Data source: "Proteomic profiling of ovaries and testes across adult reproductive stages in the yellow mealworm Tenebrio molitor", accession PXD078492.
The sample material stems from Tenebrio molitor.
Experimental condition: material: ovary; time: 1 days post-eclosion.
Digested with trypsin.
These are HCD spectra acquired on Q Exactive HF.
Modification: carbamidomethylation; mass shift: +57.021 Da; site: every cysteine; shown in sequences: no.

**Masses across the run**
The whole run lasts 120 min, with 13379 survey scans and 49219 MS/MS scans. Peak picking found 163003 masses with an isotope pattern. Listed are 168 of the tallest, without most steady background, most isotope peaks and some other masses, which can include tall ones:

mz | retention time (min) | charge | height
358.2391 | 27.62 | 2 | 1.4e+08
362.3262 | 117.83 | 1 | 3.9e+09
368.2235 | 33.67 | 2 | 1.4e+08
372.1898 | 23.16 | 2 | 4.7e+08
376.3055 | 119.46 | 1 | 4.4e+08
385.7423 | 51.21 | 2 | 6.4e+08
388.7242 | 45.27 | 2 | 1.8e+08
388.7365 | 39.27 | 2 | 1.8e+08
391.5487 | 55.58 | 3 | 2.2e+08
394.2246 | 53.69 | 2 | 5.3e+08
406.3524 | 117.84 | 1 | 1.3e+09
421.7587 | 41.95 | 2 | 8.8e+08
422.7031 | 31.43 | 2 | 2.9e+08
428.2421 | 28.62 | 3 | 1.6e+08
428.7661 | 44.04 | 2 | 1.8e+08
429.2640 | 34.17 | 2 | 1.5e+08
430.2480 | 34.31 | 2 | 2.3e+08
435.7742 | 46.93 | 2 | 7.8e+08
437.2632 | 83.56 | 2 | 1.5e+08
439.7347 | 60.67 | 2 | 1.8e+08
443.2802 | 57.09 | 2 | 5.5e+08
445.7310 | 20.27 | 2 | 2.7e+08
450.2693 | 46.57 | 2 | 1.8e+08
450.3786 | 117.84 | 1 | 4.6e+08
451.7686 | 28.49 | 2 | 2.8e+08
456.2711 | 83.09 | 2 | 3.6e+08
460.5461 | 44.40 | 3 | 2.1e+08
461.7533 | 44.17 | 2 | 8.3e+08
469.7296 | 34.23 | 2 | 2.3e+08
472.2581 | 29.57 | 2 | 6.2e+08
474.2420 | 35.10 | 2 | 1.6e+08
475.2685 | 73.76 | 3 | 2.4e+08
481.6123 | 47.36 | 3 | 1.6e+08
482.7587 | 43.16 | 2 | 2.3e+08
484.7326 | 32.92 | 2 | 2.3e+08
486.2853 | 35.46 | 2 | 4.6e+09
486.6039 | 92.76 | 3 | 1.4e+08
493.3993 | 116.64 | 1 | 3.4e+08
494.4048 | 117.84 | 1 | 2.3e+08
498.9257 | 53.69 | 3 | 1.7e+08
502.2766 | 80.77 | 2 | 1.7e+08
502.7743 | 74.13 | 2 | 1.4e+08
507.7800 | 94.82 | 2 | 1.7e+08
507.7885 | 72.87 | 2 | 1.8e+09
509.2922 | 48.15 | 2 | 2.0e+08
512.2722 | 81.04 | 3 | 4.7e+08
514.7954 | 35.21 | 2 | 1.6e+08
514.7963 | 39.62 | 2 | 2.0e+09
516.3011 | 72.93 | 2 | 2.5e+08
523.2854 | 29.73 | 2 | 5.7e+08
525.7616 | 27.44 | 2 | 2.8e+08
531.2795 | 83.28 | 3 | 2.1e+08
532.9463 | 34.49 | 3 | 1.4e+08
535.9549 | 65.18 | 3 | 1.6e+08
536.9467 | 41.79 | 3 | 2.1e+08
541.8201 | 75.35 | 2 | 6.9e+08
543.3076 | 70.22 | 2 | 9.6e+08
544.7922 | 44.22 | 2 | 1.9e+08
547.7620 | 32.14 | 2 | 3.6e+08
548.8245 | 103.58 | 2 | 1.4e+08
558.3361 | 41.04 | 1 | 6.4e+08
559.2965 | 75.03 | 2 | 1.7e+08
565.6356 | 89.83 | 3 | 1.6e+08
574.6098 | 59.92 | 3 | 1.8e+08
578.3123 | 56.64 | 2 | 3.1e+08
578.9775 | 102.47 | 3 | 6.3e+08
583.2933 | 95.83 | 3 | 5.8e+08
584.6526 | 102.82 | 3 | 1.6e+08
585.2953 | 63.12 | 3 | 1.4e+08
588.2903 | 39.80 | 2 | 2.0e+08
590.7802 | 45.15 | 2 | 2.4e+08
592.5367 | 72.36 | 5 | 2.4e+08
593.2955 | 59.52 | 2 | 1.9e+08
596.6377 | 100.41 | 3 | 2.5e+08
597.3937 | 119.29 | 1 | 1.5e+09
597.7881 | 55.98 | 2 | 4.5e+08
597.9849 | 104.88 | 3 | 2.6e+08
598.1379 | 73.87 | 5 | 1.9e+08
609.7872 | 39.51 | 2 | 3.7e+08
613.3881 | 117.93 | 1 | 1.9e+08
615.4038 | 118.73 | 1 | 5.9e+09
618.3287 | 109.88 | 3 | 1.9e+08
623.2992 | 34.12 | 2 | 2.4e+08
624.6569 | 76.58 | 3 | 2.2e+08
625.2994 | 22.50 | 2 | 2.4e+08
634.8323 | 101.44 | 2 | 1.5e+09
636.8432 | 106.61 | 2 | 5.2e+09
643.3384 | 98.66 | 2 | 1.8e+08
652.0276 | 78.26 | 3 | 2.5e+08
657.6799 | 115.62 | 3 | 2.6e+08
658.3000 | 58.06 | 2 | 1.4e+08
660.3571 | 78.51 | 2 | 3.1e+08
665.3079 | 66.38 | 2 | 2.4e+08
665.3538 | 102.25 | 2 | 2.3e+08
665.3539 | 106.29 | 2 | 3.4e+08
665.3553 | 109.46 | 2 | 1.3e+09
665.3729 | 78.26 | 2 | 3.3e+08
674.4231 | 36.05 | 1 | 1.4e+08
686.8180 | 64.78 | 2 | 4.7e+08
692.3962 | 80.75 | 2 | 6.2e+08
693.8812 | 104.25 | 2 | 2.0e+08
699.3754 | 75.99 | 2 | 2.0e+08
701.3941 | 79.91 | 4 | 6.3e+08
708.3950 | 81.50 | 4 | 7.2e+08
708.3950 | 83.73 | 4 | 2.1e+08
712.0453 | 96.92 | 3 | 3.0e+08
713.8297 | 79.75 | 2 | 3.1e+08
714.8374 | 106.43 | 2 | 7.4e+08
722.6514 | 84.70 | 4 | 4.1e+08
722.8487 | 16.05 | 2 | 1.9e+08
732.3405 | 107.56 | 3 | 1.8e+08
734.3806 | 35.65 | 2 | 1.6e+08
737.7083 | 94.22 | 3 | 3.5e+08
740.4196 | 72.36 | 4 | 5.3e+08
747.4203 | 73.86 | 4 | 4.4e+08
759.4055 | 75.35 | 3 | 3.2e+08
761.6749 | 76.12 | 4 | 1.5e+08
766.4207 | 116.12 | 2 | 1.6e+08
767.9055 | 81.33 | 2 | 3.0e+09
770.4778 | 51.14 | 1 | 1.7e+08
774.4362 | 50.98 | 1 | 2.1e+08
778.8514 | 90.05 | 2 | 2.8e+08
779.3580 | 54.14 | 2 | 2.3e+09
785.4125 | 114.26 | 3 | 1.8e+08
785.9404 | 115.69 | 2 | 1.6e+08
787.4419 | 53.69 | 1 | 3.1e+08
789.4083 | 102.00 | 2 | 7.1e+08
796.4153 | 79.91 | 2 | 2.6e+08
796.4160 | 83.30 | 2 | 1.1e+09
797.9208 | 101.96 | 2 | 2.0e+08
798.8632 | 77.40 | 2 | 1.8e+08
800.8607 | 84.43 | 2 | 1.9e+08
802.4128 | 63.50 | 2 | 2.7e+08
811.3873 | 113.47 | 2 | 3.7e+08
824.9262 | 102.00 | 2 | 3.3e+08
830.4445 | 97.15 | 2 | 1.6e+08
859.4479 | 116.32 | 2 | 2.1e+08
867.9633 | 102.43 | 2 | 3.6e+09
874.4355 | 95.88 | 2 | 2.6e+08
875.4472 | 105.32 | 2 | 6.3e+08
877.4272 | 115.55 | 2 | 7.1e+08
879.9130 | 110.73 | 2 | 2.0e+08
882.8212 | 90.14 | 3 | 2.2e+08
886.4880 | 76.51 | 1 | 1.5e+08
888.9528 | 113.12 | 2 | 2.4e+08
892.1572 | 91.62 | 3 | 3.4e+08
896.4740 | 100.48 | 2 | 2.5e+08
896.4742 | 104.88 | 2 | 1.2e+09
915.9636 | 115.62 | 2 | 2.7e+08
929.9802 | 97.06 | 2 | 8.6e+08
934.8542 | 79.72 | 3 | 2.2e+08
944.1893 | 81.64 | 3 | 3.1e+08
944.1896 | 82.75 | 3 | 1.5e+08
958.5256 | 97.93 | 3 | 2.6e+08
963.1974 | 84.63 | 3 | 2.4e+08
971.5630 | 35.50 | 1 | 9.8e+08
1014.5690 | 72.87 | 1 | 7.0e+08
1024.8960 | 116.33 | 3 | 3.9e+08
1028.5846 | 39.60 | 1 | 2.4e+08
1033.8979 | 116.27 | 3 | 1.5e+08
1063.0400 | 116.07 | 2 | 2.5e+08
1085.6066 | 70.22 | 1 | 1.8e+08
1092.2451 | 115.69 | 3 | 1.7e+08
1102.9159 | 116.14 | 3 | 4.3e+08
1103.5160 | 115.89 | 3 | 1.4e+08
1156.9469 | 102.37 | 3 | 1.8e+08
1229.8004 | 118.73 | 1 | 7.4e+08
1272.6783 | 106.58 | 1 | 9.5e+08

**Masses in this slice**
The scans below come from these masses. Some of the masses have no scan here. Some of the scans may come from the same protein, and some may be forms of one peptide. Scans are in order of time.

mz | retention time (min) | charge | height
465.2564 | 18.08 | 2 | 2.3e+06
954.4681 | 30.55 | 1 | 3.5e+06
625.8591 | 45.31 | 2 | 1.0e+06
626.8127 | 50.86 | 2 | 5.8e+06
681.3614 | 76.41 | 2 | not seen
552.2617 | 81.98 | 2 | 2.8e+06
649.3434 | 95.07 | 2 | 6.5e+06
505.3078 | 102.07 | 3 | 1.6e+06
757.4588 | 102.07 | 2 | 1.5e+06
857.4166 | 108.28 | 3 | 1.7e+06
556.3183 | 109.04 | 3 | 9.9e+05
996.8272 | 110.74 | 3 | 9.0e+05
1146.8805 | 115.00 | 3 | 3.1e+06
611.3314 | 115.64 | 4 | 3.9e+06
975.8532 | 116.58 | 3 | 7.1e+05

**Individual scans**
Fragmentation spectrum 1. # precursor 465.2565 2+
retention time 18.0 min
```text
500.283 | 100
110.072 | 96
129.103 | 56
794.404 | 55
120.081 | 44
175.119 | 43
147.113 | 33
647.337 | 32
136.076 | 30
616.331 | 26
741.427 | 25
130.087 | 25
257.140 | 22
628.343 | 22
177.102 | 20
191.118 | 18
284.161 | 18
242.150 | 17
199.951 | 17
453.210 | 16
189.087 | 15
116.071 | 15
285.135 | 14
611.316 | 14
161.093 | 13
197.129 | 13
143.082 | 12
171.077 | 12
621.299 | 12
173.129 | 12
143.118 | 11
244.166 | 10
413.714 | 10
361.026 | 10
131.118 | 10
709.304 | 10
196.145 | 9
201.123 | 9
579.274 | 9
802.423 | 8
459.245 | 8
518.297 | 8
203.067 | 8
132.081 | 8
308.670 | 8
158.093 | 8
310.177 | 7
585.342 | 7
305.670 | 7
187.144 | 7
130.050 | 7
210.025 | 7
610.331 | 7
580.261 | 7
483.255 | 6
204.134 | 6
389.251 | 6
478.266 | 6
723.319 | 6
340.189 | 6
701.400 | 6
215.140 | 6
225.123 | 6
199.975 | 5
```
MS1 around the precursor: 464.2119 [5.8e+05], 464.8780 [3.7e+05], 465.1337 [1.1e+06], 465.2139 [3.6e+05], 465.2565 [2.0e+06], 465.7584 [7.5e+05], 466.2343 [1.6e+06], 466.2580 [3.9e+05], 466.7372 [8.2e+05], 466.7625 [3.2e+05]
Ion assignments: 158.093 -> y1-NH3; 161.093 -> a2; 171.077 -> b2-H2O; 175.119 -> y1; 189.087 -> b2; 284.161 -> b3-H2O; 305.670 -> y5-H2O++; 483.255 -> y4-NH3; 500.283 -> y4; 610.331 -> y5-H2O; 611.316 -> y5-NH3; 628.343 -> y5; 741.427 -> y6
Peptide matches:
* STLQPVER [almost certain]
Protein: Heat shock protein 70 (GEV33_009850, A0A8J6HEA0)
Likely interfering peptide: HFEETLR [z=2] - 285.135 -> b2; 389.251 -> y3; 518.297 -> y4; 647.337 -> y5; 794.404 -> y6

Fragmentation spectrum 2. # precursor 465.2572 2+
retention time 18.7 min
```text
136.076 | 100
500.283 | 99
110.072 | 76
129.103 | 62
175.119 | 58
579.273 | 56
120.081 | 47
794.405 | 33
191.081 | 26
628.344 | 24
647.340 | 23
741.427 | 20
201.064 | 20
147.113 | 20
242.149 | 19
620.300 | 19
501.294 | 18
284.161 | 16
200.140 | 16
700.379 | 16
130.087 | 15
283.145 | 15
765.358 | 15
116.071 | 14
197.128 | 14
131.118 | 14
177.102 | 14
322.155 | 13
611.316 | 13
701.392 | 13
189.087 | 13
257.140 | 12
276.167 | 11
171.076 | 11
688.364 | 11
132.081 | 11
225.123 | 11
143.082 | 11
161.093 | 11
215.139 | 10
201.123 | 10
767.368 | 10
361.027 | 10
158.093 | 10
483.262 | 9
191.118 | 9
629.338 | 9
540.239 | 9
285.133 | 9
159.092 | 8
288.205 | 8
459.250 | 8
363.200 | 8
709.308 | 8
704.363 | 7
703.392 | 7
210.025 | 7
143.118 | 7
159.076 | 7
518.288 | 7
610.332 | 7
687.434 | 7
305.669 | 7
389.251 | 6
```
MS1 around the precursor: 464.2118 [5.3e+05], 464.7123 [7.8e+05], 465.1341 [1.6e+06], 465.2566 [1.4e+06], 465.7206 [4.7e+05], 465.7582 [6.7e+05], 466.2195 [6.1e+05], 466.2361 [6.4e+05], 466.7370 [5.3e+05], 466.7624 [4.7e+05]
Same precursor as scan 1. Recurring here: that scan's b2, y1, y4, y5 and y6.
Ion assignments: 158.093 -> y1-NH3; 161.093 -> a2; 171.076 -> b2-H2O; 175.119 -> y1; 189.087 -> b2; 284.161 -> b3-H2O; 305.669 -> y5-H2O++; 483.262 -> y4-NH3; 500.283 -> y4; 610.332 -> y5-H2O; 611.316 -> y5-NH3; 628.344 -> y5; 741.427 -> y6
Peptide matches:
* STLQPVER [almost certain]
Protein: Heat shock protein 70 (GEV33_009850, A0A8J6HEA0)

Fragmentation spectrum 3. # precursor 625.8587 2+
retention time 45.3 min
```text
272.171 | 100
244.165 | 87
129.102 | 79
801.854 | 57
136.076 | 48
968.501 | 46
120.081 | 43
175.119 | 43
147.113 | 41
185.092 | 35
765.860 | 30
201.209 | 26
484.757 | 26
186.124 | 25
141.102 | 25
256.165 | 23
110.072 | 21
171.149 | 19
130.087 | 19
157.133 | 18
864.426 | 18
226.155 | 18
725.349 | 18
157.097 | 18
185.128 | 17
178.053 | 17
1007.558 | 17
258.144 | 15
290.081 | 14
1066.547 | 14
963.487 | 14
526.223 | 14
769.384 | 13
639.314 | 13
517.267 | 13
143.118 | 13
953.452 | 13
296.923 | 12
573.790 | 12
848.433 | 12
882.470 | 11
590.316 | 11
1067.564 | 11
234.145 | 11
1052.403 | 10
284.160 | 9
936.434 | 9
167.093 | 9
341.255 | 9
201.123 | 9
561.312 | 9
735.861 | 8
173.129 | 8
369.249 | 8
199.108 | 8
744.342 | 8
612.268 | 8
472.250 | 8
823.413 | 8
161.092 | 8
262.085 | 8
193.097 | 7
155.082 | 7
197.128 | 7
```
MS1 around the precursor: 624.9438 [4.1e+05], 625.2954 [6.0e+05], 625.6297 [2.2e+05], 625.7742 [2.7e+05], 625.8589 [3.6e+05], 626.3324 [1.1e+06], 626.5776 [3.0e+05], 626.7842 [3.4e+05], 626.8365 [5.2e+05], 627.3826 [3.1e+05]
Ion assignments: 110.072 -> immonium H; 129.102 -> y1-H2O; 130.087 -> y1-NH3; 147.113 -> y1; 157.133 -> a2; 185.128 -> b2; 226.155 -> y2-H2O; 244.165 -> y2; 256.165 -> b3; 341.255 -> a4; 369.249 -> b4; 769.384 -> y7; 882.470 -> y8; 1007.558 -> b10
Peptide matches:
* IAAIISHVSDPK [almost certain]
Protein: ADP-ribosylation factor-like protein 3 (GEV33_008934, A0A8J6HFS5)

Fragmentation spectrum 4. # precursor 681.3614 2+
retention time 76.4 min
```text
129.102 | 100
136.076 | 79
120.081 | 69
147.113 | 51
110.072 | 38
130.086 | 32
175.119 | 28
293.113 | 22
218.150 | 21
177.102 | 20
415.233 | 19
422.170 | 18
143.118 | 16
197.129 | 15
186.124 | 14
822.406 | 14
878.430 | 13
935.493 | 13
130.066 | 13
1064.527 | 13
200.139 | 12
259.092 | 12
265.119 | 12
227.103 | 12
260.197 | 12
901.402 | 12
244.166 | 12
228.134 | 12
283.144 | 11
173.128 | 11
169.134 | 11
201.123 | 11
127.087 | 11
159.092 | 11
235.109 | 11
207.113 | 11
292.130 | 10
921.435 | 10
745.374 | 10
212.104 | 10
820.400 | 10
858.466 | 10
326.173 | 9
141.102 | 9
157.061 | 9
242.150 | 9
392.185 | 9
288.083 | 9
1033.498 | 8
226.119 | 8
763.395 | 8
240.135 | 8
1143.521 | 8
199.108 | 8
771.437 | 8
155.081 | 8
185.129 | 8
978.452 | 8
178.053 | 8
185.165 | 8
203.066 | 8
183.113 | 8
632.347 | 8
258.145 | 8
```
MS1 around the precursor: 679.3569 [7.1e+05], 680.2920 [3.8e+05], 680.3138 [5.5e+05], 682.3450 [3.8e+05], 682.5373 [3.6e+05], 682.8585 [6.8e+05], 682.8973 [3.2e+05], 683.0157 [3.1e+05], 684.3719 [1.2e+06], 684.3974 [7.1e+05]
Ion assignments: nothing assigned
Peptide matches: unidentified

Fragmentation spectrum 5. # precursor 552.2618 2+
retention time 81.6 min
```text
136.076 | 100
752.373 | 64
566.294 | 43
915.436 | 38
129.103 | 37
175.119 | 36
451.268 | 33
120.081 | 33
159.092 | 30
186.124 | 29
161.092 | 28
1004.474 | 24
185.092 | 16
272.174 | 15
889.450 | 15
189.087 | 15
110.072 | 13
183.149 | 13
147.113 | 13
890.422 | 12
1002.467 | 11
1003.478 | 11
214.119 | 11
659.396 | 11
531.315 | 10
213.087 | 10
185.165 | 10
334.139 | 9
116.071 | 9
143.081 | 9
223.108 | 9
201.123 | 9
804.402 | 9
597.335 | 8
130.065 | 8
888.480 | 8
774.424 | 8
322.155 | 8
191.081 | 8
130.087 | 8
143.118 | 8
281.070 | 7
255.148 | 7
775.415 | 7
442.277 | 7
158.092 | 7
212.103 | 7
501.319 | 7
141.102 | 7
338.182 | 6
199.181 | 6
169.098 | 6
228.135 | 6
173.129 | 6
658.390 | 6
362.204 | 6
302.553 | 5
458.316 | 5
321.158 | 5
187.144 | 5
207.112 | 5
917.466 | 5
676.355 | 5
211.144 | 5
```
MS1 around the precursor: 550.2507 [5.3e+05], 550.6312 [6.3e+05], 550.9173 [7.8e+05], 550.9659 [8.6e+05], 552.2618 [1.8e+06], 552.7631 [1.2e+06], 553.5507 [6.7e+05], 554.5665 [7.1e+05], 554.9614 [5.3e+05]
Ion assignments: 136.076 -> immonium Y; 158.092 -> y1-NH3; 159.092 -> immonium W; 161.092 -> a2; 175.119 -> y1; 189.087 -> b2; 321.158 -> y2-NH3; 334.139 -> b3-H2O; 338.182 -> y2; 451.268 -> y3; 566.294 -> y4; 752.373 -> y5; 915.436 -> y6; 1002.467 -> y7; 1003.478 -> y7 13C
Peptide matches:
* TSYWDLYR [almost certain]
Protein: ADP-ribosylation factor-like protein 3 (GEV33_008934, A0A8J6HFS5)

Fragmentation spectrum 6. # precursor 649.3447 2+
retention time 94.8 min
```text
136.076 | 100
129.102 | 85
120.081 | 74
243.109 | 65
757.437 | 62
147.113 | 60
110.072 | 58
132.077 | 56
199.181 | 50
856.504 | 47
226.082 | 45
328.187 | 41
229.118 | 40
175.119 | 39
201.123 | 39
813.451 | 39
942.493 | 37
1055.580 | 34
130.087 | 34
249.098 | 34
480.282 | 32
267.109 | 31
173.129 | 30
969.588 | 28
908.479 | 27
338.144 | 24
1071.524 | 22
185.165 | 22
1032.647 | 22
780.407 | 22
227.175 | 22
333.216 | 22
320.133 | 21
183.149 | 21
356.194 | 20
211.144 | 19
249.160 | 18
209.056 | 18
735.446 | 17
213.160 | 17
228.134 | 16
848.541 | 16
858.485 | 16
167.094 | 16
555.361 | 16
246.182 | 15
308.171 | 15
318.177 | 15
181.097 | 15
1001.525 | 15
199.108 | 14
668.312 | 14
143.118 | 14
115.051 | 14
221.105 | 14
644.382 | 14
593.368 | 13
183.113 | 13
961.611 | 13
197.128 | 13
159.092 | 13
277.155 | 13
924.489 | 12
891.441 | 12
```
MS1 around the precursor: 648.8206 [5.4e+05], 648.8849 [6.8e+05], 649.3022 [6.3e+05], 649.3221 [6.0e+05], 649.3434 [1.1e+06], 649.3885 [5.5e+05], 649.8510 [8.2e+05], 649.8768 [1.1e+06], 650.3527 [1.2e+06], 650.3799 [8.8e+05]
Ion assignments: 120.081 -> immonium F; 129.102 -> y1-H2O; 130.087 -> y1-NH3; 136.076 -> immonium Y; 147.113 -> y1; 226.082 -> b2-NH3; 243.109 -> b2; 246.182 -> y2; 333.216 -> y3; 356.194 -> b3; 480.282 -> y4; 593.368 -> y5; 813.451 -> y7; 924.489 -> y8-H2O; 942.493 -> y8; 1055.580 -> y9
Peptide matches:
* NQLEGYIFSVK [almost certain]
Protein: Heat shock protein 70 (GEV33_009850, A0A8J6HEA0)
Likely interfering peptide: IDVLVNNAGILR [z=2] - 175.119 -> y1; 229.118 -> b2; 328.187 -> b3; 757.437 -> y7; 856.504 -> y8; 969.588 -> y9

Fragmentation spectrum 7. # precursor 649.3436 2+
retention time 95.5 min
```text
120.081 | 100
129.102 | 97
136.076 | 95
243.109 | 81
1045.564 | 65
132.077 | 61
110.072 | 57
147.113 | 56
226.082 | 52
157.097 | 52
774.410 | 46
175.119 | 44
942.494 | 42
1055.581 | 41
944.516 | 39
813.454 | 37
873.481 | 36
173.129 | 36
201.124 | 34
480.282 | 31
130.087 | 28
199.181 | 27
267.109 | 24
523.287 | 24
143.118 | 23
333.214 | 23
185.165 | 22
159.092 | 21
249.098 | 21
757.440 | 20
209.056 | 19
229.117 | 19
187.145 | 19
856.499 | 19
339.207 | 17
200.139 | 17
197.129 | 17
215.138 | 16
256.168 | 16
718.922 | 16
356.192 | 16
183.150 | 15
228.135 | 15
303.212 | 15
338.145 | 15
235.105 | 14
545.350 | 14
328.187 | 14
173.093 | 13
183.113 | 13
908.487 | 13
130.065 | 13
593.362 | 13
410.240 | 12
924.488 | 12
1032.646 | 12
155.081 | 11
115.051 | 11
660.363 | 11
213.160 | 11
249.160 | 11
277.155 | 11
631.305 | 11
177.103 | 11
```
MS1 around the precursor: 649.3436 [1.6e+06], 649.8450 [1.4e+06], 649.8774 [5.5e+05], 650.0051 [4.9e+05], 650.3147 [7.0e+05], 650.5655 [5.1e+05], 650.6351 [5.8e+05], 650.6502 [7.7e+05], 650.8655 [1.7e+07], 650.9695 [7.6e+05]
Same precursor as scan 6. The peaks in common include scan 6's b3, y1, y3, y4, y5, y7, y8 and y9.
Ion assignments: 120.081 -> immonium F; 129.102 -> y1-H2O; 130.087 -> y1-NH3; 136.076 -> immonium Y; 147.113 -> y1; 226.082 -> b2-NH3; 243.109 -> b2; 333.214 -> y3; 356.192 -> b3; 480.282 -> y4; 593.362 -> y5; 813.454 -> y7; 924.488 -> y8-H2O; 942.494 -> y8; 1055.581 -> y9
Peptide matches:
* NQLEGYIFSVK [almost certain]
Protein: Heat shock protein 70 (GEV33_009850, A0A8J6HEA0)

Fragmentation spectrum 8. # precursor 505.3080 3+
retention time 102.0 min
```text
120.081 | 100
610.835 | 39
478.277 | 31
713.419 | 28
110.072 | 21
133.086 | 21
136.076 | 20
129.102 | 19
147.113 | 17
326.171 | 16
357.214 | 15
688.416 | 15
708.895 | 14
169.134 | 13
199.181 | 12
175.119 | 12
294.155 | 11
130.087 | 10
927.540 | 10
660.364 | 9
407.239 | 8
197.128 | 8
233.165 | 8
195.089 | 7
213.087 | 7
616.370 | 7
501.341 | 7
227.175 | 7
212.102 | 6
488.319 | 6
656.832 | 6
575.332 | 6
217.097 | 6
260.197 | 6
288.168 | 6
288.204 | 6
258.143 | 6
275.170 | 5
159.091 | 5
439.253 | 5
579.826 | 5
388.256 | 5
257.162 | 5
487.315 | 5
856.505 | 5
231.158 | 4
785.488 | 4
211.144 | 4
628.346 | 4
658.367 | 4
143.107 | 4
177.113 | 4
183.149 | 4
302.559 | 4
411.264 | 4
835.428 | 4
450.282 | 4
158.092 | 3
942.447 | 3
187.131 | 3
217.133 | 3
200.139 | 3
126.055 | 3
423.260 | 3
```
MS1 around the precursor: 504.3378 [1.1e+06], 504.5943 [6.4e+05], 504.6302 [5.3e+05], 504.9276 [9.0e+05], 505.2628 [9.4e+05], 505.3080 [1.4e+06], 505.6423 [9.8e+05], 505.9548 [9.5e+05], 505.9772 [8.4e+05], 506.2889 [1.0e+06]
Ion assignments: 110.072 -> immonium H; 129.102 -> y1-H2O; 130.087 -> y1-NH3; 147.113 -> y1; 195.089 -> b2; 257.162 -> y2-H2O; 258.143 -> y2-NH3; 275.170 -> y2; 288.168 -> b6++; 294.155 -> b3; 326.171 -> internal LPD; 357.214 -> y6++; 388.256 -> y3; 407.239 -> b4; 439.253 -> internal LLPD; 450.282 -> a5; 478.277 -> b5; 501.341 -> y4; 575.332 -> b6; 616.370 -> y5; 688.416 -> b7; 713.419 -> y6
Peptide matches:
* GHVLAPLLPDLLQK [almost certain]
Protein: Amino acid transporter transmembrane domain-containing protein (GEV33_010542, A0A8J6HD33)

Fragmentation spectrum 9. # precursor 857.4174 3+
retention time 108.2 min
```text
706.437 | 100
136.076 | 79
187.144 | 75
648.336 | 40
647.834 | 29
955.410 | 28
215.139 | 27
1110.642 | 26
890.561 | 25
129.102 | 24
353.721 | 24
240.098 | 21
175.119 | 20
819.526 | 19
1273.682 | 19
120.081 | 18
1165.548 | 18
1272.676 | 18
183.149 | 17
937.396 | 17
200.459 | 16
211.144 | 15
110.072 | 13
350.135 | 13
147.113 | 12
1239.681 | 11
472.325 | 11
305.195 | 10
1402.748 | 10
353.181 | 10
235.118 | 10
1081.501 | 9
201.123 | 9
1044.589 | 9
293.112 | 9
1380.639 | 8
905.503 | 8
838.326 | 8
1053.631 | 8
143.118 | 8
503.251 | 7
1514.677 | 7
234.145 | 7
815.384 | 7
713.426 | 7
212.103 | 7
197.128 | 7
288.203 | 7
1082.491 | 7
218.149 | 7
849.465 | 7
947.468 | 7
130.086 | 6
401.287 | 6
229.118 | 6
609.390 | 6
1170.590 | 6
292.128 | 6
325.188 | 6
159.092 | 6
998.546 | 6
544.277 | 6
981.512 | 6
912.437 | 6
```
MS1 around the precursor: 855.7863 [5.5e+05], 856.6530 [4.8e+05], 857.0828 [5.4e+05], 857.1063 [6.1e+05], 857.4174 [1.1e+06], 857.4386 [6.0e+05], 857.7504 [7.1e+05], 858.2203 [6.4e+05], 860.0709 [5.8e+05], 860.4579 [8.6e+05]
Ion assignments: 110.072 -> immonium H; 120.081 -> immonium F; 129.102 -> y1-H2O; 130.086 -> y1-NH3; 136.076 -> immonium Y; 147.113 -> y1; 187.144 -> a2; 197.128 -> b2-H2O; 215.139 -> b2; 234.145 -> y2; 544.277 -> y4; 947.468 -> b10; 1081.501 -> y9; 1380.639 -> y12
Peptide matches:
* TLSSSAEASLEIDALHEGVDFYSK at M+1 [highly likely]
Protein: Heat shock protein 70 (GEV33_009850, A0A8J6HEA0)

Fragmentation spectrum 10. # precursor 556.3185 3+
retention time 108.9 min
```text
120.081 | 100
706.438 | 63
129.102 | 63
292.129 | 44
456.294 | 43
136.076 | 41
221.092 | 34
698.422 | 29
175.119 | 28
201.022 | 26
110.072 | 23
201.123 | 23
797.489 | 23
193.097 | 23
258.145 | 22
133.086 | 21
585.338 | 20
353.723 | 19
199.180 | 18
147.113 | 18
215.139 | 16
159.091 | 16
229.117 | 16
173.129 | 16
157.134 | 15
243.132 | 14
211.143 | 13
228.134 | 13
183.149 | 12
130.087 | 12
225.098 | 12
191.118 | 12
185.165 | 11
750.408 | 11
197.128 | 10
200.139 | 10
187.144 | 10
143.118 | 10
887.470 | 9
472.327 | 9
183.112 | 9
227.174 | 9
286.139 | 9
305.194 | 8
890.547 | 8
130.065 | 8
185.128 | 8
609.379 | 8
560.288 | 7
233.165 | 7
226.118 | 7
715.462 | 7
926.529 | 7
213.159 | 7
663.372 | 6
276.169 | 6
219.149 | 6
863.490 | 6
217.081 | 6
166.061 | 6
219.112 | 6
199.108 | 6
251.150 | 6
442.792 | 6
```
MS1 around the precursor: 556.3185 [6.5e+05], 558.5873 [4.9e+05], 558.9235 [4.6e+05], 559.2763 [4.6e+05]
Ion assignments: 157.134 -> a2; 175.119 -> y1; 185.128 -> b2; 456.294 -> y4; 585.338 -> y5; 698.422 -> y6; 797.489 -> y7; 926.529 -> y8
Peptide matches:
* LADTINLEVIEPIAR [almost certain]
Protein: ADP-ribosylation factor-like protein 3 (GEV33_008934, A0A8J6HFS5)

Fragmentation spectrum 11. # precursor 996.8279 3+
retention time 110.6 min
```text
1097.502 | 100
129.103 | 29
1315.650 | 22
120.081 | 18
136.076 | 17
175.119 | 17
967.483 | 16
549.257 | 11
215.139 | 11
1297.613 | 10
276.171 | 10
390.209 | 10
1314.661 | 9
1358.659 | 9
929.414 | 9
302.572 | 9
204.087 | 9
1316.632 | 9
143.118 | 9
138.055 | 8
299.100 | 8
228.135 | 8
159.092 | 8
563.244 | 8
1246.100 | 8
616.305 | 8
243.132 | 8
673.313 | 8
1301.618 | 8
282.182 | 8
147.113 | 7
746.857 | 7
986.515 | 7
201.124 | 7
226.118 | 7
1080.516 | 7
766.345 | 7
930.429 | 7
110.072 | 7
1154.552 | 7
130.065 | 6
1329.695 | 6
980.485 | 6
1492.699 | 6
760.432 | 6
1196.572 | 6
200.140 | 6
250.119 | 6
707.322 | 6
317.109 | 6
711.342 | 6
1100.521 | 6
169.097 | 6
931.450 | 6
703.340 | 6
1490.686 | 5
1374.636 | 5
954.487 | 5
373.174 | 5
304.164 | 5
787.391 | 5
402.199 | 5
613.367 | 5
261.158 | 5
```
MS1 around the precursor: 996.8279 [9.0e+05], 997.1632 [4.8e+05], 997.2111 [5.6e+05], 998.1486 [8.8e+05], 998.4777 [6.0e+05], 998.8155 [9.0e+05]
Ion assignments: 120.081 -> immonium F; 136.076 -> immonium Y; 169.097 -> internal PA; 175.119 -> y1; 201.124 -> internal VT; 215.139 -> a2; 243.132 -> b2; 299.100 -> internal NDS-H2O; 317.109 -> internal NDS; 373.174 -> internal VSDA; 390.209 -> y3; 549.257 -> y9++; 707.322 -> b6; 711.342 -> b13++; 746.857 -> b14++; 766.345 -> y6; 787.391 -> b15-H2O++; 929.414 -> y7; 1097.502 -> y9; 1196.572 -> y10; 1297.613 -> y11; 1492.699 -> b14
Peptide matches:
* EIAETYLGDKVSDAVVTVPAYFNDSQR at M+1 [highly likely]
Protein: Heat shock protein 70 (GEV33_009850, A0A8J6HEA0)

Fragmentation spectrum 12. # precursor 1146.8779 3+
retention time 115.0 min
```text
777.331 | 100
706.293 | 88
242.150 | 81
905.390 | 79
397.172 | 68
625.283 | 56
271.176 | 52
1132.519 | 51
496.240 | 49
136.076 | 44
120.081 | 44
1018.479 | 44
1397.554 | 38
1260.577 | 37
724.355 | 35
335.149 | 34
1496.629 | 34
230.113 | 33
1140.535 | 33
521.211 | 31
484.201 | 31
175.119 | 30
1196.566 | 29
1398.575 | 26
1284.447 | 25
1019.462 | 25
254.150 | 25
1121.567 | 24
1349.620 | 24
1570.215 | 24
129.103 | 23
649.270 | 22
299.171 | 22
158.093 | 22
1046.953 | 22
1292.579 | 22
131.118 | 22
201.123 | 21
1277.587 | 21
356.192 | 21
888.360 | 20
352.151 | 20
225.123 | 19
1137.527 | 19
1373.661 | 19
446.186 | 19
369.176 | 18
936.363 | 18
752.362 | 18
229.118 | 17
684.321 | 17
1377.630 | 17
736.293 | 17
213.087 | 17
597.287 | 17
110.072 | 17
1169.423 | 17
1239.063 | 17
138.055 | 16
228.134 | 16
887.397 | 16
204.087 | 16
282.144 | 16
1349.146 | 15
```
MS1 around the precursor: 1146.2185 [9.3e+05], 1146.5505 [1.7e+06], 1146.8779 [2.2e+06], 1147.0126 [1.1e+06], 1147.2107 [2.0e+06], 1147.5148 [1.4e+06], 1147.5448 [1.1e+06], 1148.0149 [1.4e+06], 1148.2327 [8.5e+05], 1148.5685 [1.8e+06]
Ion assignments: nothing assigned
Peptide matches: unknown

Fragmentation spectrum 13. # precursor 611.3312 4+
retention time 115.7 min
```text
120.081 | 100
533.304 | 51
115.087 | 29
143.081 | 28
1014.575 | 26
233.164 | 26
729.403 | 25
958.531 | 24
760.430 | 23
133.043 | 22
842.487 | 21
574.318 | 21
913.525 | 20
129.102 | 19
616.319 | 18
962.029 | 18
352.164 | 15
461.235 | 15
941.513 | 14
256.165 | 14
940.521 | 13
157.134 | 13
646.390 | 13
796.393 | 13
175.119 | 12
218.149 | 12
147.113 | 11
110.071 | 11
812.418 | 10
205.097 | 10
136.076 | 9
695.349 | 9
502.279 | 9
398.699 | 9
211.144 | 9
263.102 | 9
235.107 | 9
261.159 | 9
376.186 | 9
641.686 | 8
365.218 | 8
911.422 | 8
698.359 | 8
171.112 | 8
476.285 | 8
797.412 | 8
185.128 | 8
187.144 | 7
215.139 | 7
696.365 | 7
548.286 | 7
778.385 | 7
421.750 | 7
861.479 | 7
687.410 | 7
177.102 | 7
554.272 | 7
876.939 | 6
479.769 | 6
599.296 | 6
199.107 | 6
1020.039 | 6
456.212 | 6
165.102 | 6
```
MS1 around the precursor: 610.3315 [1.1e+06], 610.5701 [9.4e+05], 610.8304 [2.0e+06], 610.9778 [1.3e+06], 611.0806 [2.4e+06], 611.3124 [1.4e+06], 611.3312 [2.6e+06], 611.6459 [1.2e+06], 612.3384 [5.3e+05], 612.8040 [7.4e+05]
Ion assignments: 110.071 -> immonium H; 115.087 -> a2; 120.081 -> immonium F; 129.102 -> y1-H2O; 143.081 -> b2; 147.113 -> y1; 157.134 -> internal AL-CO; 171.112 -> internal PT-CO; 185.128 -> internal AL; 187.144 -> internal TI-CO; 199.107 -> internal PT; 215.139 -> internal TI; 218.149 -> y2; 233.164 -> internal LF-CO; 235.107 -> internal FD-CO; 256.165 -> b3; 261.159 -> internal LF; 263.102 -> internal FD; 365.218 -> y3; 376.186 -> internal LFD; 421.750 -> y7++; 502.279 -> y4; 599.296 -> y5-NH3; 616.319 -> y5; 641.686 -> y17+++; 695.349 -> internal PNRPTE; 729.403 -> y6; 842.487 -> y7; 913.525 -> y8; 962.029 -> y17++; 1014.575 -> y9
Peptide matches:
* AALFDPNRPTETITALINHFAK at M+2 [almost certain]
Protein: ADP-ribosylation factor-like protein 3 (GEV33_008934, A0A8J6HFS5)

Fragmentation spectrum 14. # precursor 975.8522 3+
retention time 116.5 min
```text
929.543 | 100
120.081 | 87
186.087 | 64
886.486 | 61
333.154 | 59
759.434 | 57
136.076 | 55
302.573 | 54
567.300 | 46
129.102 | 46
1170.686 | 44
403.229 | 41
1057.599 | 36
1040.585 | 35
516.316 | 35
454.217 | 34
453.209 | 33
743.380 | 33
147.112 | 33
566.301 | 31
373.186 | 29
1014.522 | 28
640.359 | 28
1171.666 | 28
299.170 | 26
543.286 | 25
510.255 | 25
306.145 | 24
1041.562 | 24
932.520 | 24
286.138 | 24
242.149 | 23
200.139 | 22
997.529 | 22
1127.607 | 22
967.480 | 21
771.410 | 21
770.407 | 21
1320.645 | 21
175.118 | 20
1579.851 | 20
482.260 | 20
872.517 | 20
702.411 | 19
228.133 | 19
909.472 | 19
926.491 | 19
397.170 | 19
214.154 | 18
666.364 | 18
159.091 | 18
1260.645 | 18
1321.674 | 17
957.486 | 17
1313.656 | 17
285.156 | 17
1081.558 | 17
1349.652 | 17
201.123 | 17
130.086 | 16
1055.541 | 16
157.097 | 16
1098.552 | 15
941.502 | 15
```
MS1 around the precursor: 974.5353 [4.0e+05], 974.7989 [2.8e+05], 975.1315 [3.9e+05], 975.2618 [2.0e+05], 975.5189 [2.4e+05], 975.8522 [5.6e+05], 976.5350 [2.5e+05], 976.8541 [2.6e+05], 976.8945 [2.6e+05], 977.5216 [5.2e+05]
Ion assignments: 129.102 -> y1-H2O; 130.086 -> y1-NH3; 147.112 -> y1; 200.139 -> y2-H2O; 201.123 -> y2-NH3; 214.154 -> a2; 228.133 -> internal GLG; 242.149 -> b2; 286.138 -> internal LGD; 299.170 -> b3; 397.170 -> b4-NH3; 403.229 -> y4; 510.255 -> b5-NH3; 516.316 -> y5; 640.359 -> b6; 702.411 -> y7; 759.434 -> y8; 872.517 -> y9; 909.472 -> b9-NH3; 926.491 -> b9; 929.543 -> y10; 997.529 -> b10; 1057.599 -> y11; 1081.558 -> b11-NH3; 1170.686 -> y12
Peptide matches:
* QLGDILSQAATGDN[Deamidated]AGQILQGLGSVLGQAK at M+1 [more likely than not]
* QLGDILSQAATGDNAGQ[Deamidated]ILQGLGSVLGQAK at M+1 [less likely]
* QLGDILSQAATGDNAGQILQGLGSVLGQAK at M+2 [less likely]
A deamidated peptide is hard to tell from a heavier isotope of the unmodified one.
Protein: ADP-ribosylation factor-like protein 3 (GEV33_008934, A0A8J6HFS5)

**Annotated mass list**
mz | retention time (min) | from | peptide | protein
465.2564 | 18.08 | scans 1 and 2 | STLQPVER | Heat shock protein 70 (A0A8J6HEA0)
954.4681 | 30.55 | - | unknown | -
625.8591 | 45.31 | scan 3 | IAAIISHVSDPK | ADP-ribosylation factor-like protein 3 (A0A8J6HFS5)
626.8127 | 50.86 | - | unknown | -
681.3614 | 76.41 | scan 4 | unknown | -
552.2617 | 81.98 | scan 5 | TSYWDLYR | ADP-ribosylation factor-like protein 3 (A0A8J6HFS5)
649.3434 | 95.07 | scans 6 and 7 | NQLEGYIFSVK | Heat shock protein 70 (A0A8J6HEA0)
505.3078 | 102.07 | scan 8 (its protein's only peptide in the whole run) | GHVLAPLLPDLLQK | Amino acid transporter transmembrane domain-containing protein (A0A8J6HD33) (rests on one peptide)
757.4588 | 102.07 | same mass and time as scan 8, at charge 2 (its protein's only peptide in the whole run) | GHVLAPLLPDLLQK | Amino acid transporter transmembrane domain-containing protein (A0A8J6HD33) (rests on one peptide)
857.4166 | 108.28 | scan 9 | TLSSSAEASLEIDALHEGVDFYSK at M+1 | Heat shock protein 70 (A0A8J6HEA0)
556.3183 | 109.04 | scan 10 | LADTINLEVIEPIAR | ADP-ribosylation factor-like protein 3 (A0A8J6HFS5)
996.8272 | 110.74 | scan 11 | EIAETYLGDKVSDAVVTVPAYFNDSQR at M+1 | Heat shock protein 70 (A0A8J6HEA0)
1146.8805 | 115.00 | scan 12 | unknown | -
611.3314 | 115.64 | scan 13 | AALFDPNRPTETITALINHFAK at M+2 | ADP-ribosylation factor-like protein 3 (A0A8J6HFS5)
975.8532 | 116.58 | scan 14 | QLGDILSQAATGDN[Deamidated]AGQILQGLGSVLGQAK at M+1 (uncertain) | ADP-ribosylation factor-like protein 3 (A0A8J6HFS5)

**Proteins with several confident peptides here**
- Scans 1, 2, 6, 7, 9 and 11: 4 peptides of Heat shock protein 70 (GEV33_009850, A0A8J6HEA0). These scans cover residues 112-138, 257-280, 296-303 and 524-534 of its 905 residues.
- Scans 3, 5, 10, 13 and 14: 5 peptides of ADP-ribosylation factor-like protein 3 (GEV33_008934, A0A8J6HFS5). These scans cover residues 259-288, 434-445, 470-491, 535-549 and 607-614 of its 945 residues.